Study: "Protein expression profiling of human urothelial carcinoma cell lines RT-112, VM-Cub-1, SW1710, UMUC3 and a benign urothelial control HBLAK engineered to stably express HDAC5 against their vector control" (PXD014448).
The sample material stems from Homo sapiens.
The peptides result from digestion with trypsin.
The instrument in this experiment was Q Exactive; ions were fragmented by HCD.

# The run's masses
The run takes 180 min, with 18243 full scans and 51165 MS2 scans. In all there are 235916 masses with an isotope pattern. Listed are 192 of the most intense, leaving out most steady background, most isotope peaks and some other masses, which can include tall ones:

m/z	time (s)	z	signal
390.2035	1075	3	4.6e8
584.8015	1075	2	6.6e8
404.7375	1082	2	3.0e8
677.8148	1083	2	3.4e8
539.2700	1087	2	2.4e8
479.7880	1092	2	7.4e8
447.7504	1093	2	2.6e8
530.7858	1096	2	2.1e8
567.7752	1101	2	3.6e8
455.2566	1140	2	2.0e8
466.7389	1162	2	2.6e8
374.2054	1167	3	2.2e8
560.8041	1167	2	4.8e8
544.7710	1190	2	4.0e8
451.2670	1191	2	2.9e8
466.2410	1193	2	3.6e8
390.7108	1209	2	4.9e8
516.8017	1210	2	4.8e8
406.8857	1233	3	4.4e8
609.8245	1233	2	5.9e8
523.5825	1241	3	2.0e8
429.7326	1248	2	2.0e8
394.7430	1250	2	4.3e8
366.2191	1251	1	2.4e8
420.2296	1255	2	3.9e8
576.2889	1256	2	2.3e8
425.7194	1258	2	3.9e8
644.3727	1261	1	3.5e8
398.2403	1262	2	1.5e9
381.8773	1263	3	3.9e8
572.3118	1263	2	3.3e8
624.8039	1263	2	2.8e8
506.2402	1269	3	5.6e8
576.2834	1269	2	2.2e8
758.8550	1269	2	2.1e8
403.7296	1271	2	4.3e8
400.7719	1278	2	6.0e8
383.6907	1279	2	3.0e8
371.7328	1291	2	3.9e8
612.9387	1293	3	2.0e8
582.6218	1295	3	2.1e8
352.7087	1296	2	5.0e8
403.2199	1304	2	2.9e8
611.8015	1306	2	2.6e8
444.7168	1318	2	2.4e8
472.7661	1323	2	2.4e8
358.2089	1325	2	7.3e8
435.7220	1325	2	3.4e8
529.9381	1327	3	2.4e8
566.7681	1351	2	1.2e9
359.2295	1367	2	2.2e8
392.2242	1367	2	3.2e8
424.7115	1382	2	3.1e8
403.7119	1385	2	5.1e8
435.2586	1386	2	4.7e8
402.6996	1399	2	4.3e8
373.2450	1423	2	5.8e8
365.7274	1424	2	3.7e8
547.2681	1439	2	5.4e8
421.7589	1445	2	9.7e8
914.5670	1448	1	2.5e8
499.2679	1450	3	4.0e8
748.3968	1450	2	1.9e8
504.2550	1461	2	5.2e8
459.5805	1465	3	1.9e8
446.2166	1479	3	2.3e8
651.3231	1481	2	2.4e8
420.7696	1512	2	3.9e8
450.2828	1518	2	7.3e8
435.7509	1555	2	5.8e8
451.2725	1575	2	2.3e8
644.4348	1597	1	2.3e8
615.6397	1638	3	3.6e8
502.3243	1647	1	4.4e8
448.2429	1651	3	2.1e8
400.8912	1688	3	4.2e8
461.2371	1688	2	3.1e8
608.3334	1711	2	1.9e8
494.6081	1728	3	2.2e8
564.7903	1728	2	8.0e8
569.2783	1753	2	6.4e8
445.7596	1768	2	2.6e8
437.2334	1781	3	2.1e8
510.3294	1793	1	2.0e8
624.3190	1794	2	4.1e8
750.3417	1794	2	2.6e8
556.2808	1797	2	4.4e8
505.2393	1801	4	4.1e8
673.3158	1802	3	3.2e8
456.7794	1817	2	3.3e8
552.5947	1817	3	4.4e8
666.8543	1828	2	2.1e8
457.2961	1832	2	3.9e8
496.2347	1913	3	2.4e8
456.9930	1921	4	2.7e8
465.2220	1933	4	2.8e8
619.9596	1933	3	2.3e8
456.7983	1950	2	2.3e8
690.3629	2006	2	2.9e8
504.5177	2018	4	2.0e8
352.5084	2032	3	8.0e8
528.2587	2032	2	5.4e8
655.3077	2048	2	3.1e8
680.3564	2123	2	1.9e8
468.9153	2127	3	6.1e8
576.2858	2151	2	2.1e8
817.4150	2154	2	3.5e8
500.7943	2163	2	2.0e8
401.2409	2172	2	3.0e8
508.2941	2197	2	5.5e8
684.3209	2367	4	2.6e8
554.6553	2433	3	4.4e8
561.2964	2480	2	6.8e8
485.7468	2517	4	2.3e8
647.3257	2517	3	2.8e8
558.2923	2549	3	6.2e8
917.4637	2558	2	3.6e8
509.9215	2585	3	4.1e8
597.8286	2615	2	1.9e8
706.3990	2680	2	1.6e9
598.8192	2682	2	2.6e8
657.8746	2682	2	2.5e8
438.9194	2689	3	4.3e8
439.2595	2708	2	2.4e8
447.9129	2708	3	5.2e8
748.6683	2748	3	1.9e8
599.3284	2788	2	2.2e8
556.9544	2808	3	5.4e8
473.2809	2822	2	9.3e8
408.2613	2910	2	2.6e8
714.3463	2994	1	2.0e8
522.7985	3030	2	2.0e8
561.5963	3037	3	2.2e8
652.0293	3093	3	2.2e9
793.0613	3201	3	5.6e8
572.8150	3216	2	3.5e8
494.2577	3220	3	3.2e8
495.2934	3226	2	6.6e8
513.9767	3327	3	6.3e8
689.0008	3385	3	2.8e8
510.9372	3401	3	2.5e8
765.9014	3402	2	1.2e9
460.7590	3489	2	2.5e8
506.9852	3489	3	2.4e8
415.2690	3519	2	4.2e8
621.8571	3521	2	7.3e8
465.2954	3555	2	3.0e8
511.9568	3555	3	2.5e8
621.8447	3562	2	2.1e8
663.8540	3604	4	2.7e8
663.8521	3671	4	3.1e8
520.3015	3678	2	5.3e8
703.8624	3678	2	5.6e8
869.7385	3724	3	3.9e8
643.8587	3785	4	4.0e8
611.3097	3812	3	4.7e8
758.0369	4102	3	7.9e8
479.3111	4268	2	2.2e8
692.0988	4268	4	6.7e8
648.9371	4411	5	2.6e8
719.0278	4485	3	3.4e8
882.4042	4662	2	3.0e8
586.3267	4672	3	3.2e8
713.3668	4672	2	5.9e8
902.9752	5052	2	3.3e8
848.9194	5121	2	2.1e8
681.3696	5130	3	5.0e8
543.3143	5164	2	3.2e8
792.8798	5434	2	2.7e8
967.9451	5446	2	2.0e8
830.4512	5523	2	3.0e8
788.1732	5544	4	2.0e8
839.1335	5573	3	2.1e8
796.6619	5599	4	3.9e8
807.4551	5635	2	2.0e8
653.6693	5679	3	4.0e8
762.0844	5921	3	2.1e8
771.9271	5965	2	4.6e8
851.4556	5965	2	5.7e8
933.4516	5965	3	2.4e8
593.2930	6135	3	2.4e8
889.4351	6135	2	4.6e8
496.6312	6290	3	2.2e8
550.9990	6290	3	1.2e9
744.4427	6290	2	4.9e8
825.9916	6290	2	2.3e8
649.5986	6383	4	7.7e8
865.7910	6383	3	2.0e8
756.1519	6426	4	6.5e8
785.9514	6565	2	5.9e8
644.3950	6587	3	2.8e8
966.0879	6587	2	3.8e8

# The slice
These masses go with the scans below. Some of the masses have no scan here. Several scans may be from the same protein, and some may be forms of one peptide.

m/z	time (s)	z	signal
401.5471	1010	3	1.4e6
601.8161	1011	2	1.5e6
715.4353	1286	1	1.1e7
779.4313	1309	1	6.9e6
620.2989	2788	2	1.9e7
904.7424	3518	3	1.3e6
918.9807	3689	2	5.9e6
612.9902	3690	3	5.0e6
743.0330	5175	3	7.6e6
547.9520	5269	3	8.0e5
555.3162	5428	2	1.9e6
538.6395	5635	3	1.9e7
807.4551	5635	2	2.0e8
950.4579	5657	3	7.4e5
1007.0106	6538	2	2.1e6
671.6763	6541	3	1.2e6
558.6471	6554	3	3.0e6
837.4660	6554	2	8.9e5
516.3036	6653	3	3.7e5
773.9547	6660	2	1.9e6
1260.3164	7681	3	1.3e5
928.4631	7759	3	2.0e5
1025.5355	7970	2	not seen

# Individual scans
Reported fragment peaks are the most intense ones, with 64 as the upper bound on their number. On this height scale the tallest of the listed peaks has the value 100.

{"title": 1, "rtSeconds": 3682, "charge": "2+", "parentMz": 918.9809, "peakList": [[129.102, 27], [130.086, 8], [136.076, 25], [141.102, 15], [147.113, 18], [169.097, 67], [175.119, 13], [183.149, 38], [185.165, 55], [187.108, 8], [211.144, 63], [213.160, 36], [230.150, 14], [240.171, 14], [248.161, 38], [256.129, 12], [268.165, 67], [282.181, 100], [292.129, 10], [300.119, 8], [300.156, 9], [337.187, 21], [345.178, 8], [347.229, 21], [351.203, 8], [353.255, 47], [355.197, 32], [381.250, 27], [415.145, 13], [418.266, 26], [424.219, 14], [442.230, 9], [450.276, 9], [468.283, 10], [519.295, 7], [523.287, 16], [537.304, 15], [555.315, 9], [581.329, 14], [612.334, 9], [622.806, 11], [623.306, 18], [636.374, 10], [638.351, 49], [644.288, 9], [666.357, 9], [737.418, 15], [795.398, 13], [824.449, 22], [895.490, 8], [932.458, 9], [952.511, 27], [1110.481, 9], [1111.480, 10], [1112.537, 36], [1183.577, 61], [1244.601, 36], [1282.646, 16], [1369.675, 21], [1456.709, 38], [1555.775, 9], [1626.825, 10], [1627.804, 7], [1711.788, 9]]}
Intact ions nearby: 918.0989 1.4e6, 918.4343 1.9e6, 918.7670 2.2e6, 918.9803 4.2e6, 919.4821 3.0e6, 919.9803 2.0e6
Peak annotations:
y1-H2O	129.102
y1-NH3	130.086
imm(Y)	136.076
int PA-CO	141.102
y1	147.113
int PA	169.097
a2	183.149
int VS	187.108
b2	211.144
y2-H2O	230.150
y2	248.161
int PAV	268.165
b3	282.181
int GYA	292.129
int AVSS	345.178
y3	347.229
a4	353.255
int PAVS	355.197
b4	381.250
y4	418.266
int PAVSS	442.230
b5-H2O	450.276
b5	468.283
b6-H2O	537.304
b6	555.315
y5	581.329
b7-H2O	636.374
y6	638.351
y7	737.418
y8	824.449
y9	895.490
y10	952.511
y11	1112.537
y12	1183.577
y13	1282.646
y14	1369.675
y15	1456.709
y16	1555.775
y17	1626.825
Likeliest peptide: LPAVSSVAC(+57.02)GASVGYAVTK [firm, 99%]
Protein: Regulator of chromosome condensation (RCC1, P18754)

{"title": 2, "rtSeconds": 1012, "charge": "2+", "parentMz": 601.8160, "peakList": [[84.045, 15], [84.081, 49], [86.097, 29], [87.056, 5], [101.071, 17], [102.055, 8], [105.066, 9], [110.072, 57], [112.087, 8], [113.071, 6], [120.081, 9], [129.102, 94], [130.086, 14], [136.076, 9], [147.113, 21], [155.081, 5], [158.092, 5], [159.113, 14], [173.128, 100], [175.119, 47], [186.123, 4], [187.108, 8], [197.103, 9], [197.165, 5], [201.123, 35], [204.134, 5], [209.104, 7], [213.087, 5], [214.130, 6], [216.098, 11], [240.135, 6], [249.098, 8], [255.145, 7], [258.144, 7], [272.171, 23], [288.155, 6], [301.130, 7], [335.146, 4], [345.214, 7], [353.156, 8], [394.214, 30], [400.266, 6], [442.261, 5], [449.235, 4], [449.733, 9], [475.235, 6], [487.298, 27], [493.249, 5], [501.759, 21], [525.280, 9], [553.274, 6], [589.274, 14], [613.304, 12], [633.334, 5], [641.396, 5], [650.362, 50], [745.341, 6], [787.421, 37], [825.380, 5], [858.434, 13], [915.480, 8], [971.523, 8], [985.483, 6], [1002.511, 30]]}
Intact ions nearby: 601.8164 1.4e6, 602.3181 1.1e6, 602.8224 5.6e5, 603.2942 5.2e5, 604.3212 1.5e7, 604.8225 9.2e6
Peak annotations:
imm(Q-NH3)	84.045
imm(K-NH3)	84.081
imm(L/I)	86.097
imm(Q)	101.071
imm(H)	110.072
imm(R-NH3)	112.087
imm(Y)	136.076
y1-NH3	158.092
a2	173.128
y1	175.119
b2	201.123
int SQ	216.098
y2-NH3	255.145
y2	272.171
b3	288.155
int HY	301.130
int SQH-H2O	335.146
int SQH	353.156
y6 2+	394.214
y3	400.266
y7-H2O 2+	449.235
y7-NH3 2+	449.733
y4	487.298
y8-NH3 2+	493.249
y8 2+	501.759
a5	525.280
b5	553.274
y5-NH3	633.334
y5	650.362
y6	787.421
y7	915.480
y8-NH3	985.483
y8	1002.511
Likeliest peptide: SISQHYSKPR [firm, 99%]
Protein: RNA polymerase II-associated factor 1 homolog (PAF1, Q8N7H5)

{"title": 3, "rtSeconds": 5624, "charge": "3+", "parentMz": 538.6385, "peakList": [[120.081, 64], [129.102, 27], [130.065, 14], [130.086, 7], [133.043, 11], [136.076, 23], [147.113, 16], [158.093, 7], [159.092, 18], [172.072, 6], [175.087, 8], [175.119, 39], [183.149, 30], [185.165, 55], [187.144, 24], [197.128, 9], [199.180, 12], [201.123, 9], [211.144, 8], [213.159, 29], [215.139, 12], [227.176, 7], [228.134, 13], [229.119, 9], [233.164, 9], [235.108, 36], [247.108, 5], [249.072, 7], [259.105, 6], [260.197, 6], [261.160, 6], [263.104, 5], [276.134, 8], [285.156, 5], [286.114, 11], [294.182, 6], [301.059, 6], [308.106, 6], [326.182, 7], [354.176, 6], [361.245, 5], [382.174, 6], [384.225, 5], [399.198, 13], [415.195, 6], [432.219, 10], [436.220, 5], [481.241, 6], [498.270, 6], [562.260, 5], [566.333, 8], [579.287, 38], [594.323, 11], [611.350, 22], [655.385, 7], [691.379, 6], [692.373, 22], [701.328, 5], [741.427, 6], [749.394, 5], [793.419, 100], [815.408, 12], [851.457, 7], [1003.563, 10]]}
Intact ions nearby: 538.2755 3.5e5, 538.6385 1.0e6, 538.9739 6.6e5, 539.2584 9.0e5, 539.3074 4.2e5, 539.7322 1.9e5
Peak annotations:
imm(F)	120.081
y1-NH3	158.093
int NG	172.072
y1	175.119
int PI-CO	183.149
a2	185.165
int IT-CO	187.144
int IT-H2O	197.128
int PI	211.144
b2	213.159
int IT	215.139
int IN	228.134
int IF-CO	233.164
int IF	261.160
int FQ	276.134
int ING	285.156
int NGN	286.114
int VING	384.225
int INGN	399.198
y3-NH3	415.195
y3	432.219
y4-NH3	562.260
y4	579.287
b6-NH3	594.323
b6	611.350
b7-NH3	691.379
y5	692.373
y6	793.419
y8	1003.563
Likeliest peptide: LVINGNPITIFQER [firm, 99%]
Protein: Glyceraldehyde-3-phosphate dehydrogenase (GAPDH, P04406)

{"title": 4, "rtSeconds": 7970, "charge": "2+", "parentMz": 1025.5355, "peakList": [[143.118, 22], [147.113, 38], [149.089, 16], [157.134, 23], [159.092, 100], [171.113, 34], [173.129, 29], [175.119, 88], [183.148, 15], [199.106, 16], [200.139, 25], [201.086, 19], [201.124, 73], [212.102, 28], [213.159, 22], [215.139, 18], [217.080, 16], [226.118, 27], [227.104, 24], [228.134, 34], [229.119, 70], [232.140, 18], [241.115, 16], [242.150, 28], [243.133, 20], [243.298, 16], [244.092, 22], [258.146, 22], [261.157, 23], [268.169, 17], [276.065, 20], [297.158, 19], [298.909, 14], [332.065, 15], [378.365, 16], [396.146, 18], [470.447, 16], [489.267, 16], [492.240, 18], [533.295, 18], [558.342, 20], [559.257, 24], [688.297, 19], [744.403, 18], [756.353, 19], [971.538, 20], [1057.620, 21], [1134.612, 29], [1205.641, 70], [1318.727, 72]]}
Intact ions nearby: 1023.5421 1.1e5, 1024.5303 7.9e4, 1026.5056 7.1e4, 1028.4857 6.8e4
Peak annotations:
a2	143.118
imm(W)	159.092
b2	171.113
y1	175.119
y2	232.140
a3	258.146
y5	558.342
y8	971.538
y9	1134.612
y10	1205.641
y11	1318.727
Likeliest peptide: GLDLEMAIAYWNLVLNGR picked at isotope +2 [fair, 80%]
Protein: DCN1-like protein 1 (DCUN1D1, Q96GG9), if the peptide is right

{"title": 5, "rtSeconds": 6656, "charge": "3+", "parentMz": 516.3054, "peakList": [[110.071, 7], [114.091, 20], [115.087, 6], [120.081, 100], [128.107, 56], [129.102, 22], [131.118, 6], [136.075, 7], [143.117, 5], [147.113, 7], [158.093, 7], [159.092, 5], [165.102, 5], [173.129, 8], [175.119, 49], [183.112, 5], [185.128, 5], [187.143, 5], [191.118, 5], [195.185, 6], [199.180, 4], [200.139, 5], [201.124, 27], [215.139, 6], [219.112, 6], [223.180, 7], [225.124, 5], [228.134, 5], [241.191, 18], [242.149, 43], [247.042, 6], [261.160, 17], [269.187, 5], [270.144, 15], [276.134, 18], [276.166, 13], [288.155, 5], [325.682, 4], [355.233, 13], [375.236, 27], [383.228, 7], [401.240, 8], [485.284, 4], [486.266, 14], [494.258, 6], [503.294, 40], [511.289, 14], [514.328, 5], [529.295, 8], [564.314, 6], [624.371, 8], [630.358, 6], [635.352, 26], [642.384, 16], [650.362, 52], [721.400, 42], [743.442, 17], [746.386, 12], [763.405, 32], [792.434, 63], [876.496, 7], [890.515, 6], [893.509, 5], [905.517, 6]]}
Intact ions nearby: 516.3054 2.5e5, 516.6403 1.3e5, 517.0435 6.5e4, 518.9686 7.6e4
Peak annotations:
imm(F)	120.081
y1-NH3	158.093
int LS-CO	173.129
y1	175.119
int LS-H2O	183.112
int IA	185.128
int AF-CO	191.118
int QV-CO	200.139
int LS	201.124
int AF	219.112
b2-NH3	225.124
int QV	228.134
b2	242.149
int LSS-H2O	270.144
int FQ	276.134
y2	276.166
int LSS	288.155
y5 2+	325.682
b3	355.233
y3	375.236
int LSSL	401.240
y4-H2O	485.284
y4-NH3	486.266
y4	503.294
b5-H2O	511.289
b5	529.295
b6-H2O	624.371
b6	642.384
y5	650.362
y6	721.400
y7	792.434
y8	905.517
Likeliest peptide: IQLSSLIAAFQVTR [firm, 99%]
Protein: Replication factor C subunit 5 (RFC5, P40937)

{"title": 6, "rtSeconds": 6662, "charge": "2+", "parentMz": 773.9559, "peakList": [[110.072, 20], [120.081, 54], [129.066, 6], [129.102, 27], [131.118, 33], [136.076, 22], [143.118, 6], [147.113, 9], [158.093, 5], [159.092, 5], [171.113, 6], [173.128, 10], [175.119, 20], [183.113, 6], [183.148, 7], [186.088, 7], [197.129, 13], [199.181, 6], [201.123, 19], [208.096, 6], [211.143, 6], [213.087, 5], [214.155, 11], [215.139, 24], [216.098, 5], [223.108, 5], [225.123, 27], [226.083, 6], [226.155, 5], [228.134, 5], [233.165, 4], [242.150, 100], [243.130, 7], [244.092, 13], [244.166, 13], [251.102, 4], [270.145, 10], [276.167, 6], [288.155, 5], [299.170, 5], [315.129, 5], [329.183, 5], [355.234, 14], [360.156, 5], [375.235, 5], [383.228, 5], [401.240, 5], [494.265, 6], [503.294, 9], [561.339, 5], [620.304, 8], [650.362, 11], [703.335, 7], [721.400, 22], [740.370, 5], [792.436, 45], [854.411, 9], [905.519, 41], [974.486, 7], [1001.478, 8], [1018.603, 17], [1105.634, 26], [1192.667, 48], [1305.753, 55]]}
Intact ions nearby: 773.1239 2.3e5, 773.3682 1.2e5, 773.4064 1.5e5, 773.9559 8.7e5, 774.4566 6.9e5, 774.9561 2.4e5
The same neutral mass as scan 5, in a different charge state and at about the same time. The peaks in common include that scan's y1, y2, y3, y4, y5, y6, y7 and y8.
Peak annotations:
imm(F)	120.081
y1-NH3	158.093
int LS-CO	173.128
y1	175.119
int LS-H2O	183.113
int LS	201.123
a2	214.155
b2-NH3	225.123
int QV	228.134
b2	242.150
int LSS-H2O	270.145
y2	276.167
int LSS	288.155
int QLS	329.183
b3	355.234
y3	375.235
int LSSL	401.240
y4	503.294
y5	650.362
y6	721.400
y7	792.436
y8	905.519
y9	1018.603
y10	1105.634
y11	1192.667
y12	1305.753
Likeliest peptide: IQLSSLIAAFQVTR [firm, 99%]
Protein: Replication factor C subunit 5 (RFC5, P40937)

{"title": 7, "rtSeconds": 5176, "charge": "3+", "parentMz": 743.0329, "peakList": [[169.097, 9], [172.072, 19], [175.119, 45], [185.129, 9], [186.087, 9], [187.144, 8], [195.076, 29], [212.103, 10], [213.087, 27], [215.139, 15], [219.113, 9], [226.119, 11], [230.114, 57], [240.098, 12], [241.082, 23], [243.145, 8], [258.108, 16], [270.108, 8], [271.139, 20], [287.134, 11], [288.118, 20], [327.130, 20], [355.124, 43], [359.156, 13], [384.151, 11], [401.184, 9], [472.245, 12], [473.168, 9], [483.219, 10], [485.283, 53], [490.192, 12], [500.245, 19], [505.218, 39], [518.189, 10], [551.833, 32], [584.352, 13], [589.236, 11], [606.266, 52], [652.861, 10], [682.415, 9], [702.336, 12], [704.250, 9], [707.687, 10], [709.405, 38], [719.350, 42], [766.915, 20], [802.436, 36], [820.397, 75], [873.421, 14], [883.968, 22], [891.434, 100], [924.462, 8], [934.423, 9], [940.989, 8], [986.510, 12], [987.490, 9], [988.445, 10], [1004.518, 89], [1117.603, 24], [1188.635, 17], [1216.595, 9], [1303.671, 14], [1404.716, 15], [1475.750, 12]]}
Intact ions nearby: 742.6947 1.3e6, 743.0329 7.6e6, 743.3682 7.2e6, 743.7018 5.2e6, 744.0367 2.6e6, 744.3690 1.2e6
Peak annotations: no ion series assigned
Likeliest peptide: none found

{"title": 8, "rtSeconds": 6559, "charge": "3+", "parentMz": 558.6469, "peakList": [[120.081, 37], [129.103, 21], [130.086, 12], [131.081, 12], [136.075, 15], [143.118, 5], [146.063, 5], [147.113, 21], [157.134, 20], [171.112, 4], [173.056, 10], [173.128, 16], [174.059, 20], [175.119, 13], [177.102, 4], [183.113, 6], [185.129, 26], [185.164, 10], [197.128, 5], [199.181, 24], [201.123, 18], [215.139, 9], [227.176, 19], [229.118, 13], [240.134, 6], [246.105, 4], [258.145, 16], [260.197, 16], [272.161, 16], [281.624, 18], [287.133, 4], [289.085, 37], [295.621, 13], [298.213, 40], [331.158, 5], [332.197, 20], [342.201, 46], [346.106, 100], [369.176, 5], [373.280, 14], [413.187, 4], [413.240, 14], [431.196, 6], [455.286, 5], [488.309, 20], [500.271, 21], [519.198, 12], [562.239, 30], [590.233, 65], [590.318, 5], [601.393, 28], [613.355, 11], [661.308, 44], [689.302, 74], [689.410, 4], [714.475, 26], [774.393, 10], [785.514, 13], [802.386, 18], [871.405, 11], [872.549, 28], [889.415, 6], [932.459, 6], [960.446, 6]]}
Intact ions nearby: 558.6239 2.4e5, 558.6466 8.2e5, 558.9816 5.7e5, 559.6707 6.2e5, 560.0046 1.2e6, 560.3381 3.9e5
Peak annotations:
y1-H2O	129.103
y1-NH3	130.086
y1	147.113
y2	260.197
int LSA	272.161
b5 2+	295.621
int AII	298.213
int IID	342.201
y3	373.280
int AIID	413.240
int IIDL	455.286
y4	488.309
b4	519.198
a5	562.239
b5	590.233
y5	601.393
a6	661.308
b6	689.302
y6	714.475
a7	774.393
y7	785.514
b7	802.386
b8-H2O	871.405
y8	872.549
b8	889.415
a9	932.459
b9	960.446
Likeliest peptide: SRDC(+57.02)AVLSAIIDLIK [firm, 99%]
Protein: ATP-dependent DNA/RNA helicase DHX36 (DHX36, Q9H2U1)

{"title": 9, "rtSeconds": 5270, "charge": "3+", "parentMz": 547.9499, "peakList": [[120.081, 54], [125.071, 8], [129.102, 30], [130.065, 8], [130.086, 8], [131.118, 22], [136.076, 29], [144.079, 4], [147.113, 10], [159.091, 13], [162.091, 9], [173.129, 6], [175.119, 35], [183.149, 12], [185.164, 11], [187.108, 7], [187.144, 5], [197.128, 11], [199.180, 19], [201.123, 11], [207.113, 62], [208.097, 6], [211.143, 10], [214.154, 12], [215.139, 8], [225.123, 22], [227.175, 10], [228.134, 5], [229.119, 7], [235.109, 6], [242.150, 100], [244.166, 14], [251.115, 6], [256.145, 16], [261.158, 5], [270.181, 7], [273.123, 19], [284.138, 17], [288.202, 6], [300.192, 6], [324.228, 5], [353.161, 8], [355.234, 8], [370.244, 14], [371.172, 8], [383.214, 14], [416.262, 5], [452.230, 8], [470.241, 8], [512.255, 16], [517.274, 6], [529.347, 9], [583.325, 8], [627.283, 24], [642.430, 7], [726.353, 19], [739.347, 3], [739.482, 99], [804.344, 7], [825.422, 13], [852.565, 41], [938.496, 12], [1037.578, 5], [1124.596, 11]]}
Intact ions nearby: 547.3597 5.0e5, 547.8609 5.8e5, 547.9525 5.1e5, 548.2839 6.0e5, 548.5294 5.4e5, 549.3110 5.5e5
Peak annotations:
imm(F)	120.081
imm(W)	159.091
y1	175.119
a2	207.113
b2	235.109
int SVL	300.192
int PWS-H2O	353.161
int PWS	371.172
y3	383.214
int PWSV	470.241
y4	512.255
int PWSVL	583.325
y5	627.283
y6	726.353
y7	825.422
y8	938.496
y9	1037.578
y10	1124.596
Likeliest peptide: SFPWSVLVVDEAHR [firm, 99%]
Protein: Chromodomain-helicase-DNA-binding protein 1-like (CHD1L, Q86WJ1)

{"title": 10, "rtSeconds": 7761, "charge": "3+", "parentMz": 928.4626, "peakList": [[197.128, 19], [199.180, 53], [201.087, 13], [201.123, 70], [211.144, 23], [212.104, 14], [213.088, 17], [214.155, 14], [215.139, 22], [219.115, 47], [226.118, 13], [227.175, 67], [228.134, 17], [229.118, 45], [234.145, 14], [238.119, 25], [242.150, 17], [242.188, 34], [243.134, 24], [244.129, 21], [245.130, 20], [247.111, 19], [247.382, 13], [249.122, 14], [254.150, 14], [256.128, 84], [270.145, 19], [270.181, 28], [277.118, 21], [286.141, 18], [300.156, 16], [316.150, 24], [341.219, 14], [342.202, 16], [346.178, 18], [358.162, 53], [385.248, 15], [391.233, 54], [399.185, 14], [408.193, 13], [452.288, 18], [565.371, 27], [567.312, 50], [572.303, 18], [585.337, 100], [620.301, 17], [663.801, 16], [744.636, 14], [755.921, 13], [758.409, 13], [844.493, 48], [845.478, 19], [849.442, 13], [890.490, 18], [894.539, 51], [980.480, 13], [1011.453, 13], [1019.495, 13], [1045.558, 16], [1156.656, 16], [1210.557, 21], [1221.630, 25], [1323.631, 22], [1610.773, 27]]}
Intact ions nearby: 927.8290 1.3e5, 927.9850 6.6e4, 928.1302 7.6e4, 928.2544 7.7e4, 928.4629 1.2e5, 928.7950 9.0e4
Peak annotations:
b3-H2O	256.128
y3	391.233
y5	620.301
y7	849.442
y8	980.480
y10	1210.557
y11	1323.631
y14	1610.773
Likeliest peptide: VSSIDLEIDSLSSLLDDMTKNDPFK picked at isotope +1 [good, 90%]
Protein: Zyxin (ZYX, Q15942)

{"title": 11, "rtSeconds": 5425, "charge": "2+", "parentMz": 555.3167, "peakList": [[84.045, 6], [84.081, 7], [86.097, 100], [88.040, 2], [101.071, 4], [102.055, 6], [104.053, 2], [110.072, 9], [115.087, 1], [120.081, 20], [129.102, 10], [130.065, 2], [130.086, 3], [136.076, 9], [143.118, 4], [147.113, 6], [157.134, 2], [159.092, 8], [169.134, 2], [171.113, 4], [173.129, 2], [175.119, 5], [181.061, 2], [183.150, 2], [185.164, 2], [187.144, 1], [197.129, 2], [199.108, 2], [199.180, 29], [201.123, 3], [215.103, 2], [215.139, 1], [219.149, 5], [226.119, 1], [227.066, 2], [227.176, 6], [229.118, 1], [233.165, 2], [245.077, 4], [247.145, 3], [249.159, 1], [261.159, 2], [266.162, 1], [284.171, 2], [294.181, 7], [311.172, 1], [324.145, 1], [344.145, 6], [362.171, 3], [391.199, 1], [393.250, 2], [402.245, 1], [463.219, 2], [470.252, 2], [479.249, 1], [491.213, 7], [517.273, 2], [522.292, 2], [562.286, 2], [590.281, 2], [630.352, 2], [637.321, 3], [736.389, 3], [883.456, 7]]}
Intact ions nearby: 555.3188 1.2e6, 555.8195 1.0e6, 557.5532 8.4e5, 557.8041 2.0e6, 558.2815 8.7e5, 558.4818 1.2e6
Peak annotations:
imm(E-H2O)	84.045
imm(K-NH3)	84.081
imm(L/I)	86.097
imm(D)	88.040
imm(E)	102.055
imm(F)	120.081
y1-H2O	129.102
y1-NH3	130.086
y1	147.113
a2	199.180
int EV-CO	201.123
int VD	215.103
int FV-CO	219.149
int DE-H2O	227.066
b2	227.176
int EV	229.118
int IF-CO	233.165
int DE	245.077
int FV	247.145
int IF	261.159
y2	294.181
int VDE	344.145
int FVD	362.171
y3	393.250
int FVDE	491.213
y4	522.292
y5	637.321
y6	736.389
y7	883.456
Likeliest peptide: IIFVDEVFK [firm, 99%]
Protein: E3 ubiquitin-protein ligase UHRF1 (UHRF1, Q96T88)

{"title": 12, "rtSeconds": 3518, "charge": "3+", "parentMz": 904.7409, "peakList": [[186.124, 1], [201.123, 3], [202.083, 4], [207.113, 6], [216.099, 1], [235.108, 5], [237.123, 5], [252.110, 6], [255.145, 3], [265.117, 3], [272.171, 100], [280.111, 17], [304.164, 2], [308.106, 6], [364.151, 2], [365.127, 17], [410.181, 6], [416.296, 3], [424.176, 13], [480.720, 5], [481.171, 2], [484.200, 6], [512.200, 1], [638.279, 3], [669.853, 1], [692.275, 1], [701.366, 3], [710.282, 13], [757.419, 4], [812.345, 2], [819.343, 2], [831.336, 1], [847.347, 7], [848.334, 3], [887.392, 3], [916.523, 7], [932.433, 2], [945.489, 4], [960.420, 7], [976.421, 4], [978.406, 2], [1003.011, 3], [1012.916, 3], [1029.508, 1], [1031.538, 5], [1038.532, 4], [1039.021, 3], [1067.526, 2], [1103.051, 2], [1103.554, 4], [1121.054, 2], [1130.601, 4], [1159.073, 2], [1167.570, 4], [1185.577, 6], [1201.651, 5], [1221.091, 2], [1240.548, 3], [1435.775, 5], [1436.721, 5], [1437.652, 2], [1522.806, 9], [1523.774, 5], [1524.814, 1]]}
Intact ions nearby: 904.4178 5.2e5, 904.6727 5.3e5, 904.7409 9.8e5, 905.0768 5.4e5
Peak annotations:
int FS-CO	207.113
int FS	235.108
b2	252.110
y2-NH3	255.145
y2	272.171
int EFS	364.151
b7 2+	424.176
b8 2+	480.720
b4	481.171
b10 2+	638.279
b6-H2O	692.275
b6	710.282
y7	757.419
b14-H2O 2+	831.336
b7	847.347
a8	932.433
b8	960.420
b16 2+	978.406
b17-H2O 2+	1012.916
y13	1437.652
Likeliest peptide: HNNDTQHIWESDSN(+0.98)EFSVIADPR [tentative, 55%] or HNNDTQHIWESDSNEFSVIADPR picked at isotope +1 [speculative, 25%]
The 1 Da shift has two readings: isotope or deamidation.
Protein: Endoplasmin (HSP90B1, P14625), if the peptide is right

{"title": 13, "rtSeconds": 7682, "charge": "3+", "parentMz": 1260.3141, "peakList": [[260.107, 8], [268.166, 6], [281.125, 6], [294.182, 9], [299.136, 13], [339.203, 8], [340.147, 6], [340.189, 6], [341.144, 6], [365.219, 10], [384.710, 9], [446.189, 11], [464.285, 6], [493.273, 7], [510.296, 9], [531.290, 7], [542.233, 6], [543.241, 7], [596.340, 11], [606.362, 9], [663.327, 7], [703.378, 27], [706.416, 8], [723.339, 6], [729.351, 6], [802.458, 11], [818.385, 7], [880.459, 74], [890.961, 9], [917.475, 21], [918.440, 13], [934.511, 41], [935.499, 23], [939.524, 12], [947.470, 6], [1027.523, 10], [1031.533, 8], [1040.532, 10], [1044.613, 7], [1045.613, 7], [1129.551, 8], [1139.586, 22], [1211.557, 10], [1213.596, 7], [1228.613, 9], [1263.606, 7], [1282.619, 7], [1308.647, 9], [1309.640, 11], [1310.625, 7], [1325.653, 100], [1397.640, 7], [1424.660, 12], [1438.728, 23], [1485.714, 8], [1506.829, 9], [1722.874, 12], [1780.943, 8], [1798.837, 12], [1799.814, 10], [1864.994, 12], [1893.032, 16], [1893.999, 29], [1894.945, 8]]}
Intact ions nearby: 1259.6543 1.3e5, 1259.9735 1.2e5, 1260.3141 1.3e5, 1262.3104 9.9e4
Peak annotations:
int PNS-H2O	281.125
y2	294.182
int PNS	299.136
int PLE	340.189
int PEN	341.144
int WC(+57.02)V	446.189
y11 2+	663.327
y7	880.459
b8	939.524
y8	1027.523
b18-NH3 2+	1031.533
y10-NH3	1211.557
y10	1228.613
y11-NH3	1308.647
y11-NH3 M+1	1309.640
y11	1325.653
y12	1438.728
b13	1506.829
b15	1722.874
a17	1864.994
b17	1893.032
Likeliest peptide: ELIEQIGRPLELDTDGIWC(+57.02)VLPNSFPENFVFK picked at isotope +3 [good, 90%]
Protein: DNA polymerase epsilon catalytic subunit A (POLE, Q07864)

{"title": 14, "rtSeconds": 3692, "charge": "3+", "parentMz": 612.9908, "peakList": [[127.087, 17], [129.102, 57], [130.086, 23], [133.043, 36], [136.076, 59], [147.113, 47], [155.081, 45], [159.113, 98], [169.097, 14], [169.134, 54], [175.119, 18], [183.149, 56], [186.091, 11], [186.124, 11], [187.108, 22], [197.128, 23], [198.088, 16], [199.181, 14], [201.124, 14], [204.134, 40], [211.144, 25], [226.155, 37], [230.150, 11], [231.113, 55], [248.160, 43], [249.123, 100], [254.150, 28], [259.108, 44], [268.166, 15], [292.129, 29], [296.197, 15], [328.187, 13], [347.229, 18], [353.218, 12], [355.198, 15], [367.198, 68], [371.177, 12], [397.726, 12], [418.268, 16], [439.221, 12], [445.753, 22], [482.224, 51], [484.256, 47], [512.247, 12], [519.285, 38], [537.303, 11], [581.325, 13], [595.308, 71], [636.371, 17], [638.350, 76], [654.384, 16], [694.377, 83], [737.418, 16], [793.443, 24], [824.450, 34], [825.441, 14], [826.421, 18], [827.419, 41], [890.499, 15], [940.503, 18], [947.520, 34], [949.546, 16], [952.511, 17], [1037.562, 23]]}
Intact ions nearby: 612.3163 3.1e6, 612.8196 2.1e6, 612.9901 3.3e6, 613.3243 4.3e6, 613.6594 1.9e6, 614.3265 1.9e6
Same neutral mass as scan 1, in a different charge state and at about the same time. The peaks in common include that scan's y2, y3, y4, y5, y6, y7, y8 and y10.
Peak annotations:
y1-H2O	129.102
y1-NH3	130.086
imm(C(cam))	133.043
imm(Y)	136.076
y1	147.113
a2	183.149
y4-NH3 2+	201.124
b2	211.144
y2-H2O	230.150
y2	248.160
int PAV	268.166
int GYA	292.129
y3	347.229
int PAVS	355.198
y4	418.268
b6-H2O	537.303
y5	581.325
b7-H2O	636.371
y6	638.350
b7	654.384
y7	737.418
y8	824.450
y10	952.511
Likeliest peptide: LPAVSSVAC(+57.02)GASVGYAVTK [firm, 99%]
Protein: Regulator of chromosome condensation (RCC1, P18754)

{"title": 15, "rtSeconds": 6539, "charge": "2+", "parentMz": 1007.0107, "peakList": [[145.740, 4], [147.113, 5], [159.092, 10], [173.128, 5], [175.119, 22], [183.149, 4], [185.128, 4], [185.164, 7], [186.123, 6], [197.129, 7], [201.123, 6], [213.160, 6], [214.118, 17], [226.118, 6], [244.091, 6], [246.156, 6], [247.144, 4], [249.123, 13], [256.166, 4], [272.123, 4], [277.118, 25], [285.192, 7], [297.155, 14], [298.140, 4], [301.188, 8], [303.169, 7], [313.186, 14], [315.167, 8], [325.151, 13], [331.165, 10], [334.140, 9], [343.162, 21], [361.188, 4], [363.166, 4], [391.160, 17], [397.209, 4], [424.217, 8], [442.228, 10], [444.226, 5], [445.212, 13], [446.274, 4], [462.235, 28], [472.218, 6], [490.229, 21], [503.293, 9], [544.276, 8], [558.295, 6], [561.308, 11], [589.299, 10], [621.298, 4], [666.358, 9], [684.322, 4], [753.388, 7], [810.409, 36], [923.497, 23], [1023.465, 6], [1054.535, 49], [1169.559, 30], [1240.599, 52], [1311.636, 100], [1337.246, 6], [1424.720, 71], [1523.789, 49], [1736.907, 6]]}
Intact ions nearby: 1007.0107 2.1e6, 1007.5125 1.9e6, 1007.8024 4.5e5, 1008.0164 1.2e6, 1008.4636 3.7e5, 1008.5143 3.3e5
Peak annotations:
int SL-CO	173.128
y1	175.119
int IA	185.128
int VI-CO	185.164
int SL	201.123
int VI	213.160
int GGV	214.118
int EGG	244.091
y2	246.156
a2	249.123
int GVV	256.166
b2	277.118
int GGVV	313.186
b3	334.140
int EGGV	343.162
a4	363.166
b4	391.160
y4	446.274
a5	462.235
b5-H2O	472.218
b5	490.229
y5	503.293
b6	589.299
y6	666.358
y7	753.388
y8	810.409
y9	923.497
y10	1054.535
y11	1169.559
y12	1240.599
y13	1311.636
y14	1424.720
y15	1523.789
y18	1736.907
Likeliest peptide: FEGGVVIAADMLGSYGSLAR [firm, 99%]
Protein: Proteasome subunit beta type-4 (PSMB4, P28070)

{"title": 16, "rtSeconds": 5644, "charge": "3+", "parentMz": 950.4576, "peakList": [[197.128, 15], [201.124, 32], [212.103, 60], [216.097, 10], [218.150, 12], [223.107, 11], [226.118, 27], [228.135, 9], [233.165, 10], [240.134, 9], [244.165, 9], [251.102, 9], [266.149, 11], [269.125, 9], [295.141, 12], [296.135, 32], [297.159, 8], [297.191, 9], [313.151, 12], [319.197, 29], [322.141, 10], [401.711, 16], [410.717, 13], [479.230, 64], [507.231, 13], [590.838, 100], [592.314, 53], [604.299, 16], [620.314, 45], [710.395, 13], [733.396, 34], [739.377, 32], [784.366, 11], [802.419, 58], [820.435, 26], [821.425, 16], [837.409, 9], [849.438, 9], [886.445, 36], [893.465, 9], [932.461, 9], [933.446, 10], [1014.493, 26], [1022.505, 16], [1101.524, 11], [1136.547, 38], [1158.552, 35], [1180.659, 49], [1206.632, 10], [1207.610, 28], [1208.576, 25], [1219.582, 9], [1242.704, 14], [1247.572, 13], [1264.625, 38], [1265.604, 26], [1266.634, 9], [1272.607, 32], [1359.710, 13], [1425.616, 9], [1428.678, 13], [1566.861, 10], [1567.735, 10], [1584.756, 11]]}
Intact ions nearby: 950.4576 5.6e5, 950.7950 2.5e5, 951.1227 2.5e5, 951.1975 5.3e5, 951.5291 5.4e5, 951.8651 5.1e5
Peak annotations: no ion series assigned
Likeliest peptide: no peptide assigned

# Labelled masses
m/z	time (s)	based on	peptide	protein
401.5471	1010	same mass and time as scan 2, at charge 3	SISQHYSKPR	PAF1
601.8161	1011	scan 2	SISQHYSKPR	PAF1
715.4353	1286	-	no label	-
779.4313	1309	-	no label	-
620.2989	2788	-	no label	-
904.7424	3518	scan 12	HNNDTQHIWESDSN(+0.98)EFSVIADPR (uncertain)	HSP90B1, if the peptide is right
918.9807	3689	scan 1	LPAVSSVAC(+57.02)GASVGYAVTK	RCC1
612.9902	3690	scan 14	LPAVSSVAC(+57.02)GASVGYAVTK	RCC1
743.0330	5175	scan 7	no label	-
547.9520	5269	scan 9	SFPWSVLVVDEAHR	CHD1L
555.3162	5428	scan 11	IIFVDEVFK	UHRF1
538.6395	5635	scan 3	LVINGNPITIFQER	GAPDH
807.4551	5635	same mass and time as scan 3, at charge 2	LVINGNPITIFQER	GAPDH
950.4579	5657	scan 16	no label	-
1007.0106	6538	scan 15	FEGGVVIAADMLGSYGSLAR	PSMB4
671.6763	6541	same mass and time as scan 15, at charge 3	FEGGVVIAADMLGSYGSLAR	PSMB4
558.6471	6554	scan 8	SRDC(+57.02)AVLSAIIDLIK	DHX36
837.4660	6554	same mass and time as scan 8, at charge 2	SRDC(+57.02)AVLSAIIDLIK	DHX36
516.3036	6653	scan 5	IQLSSLIAAFQVTR	RFC5
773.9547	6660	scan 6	IQLSSLIAAFQVTR	RFC5
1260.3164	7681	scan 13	ELIEQIGRPLELDTDGIWC(+57.02)VLPNSFPENFVFK picked at isotope +3	POLE
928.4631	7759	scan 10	VSSIDLEIDSLSSLLDDMTKNDPFK picked at isotope +1	ZYX
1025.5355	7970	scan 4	GLDLEMAIAYWNLVLNGR picked at isotope +2 (uncertain)	DCUN1D1, if the peptide is right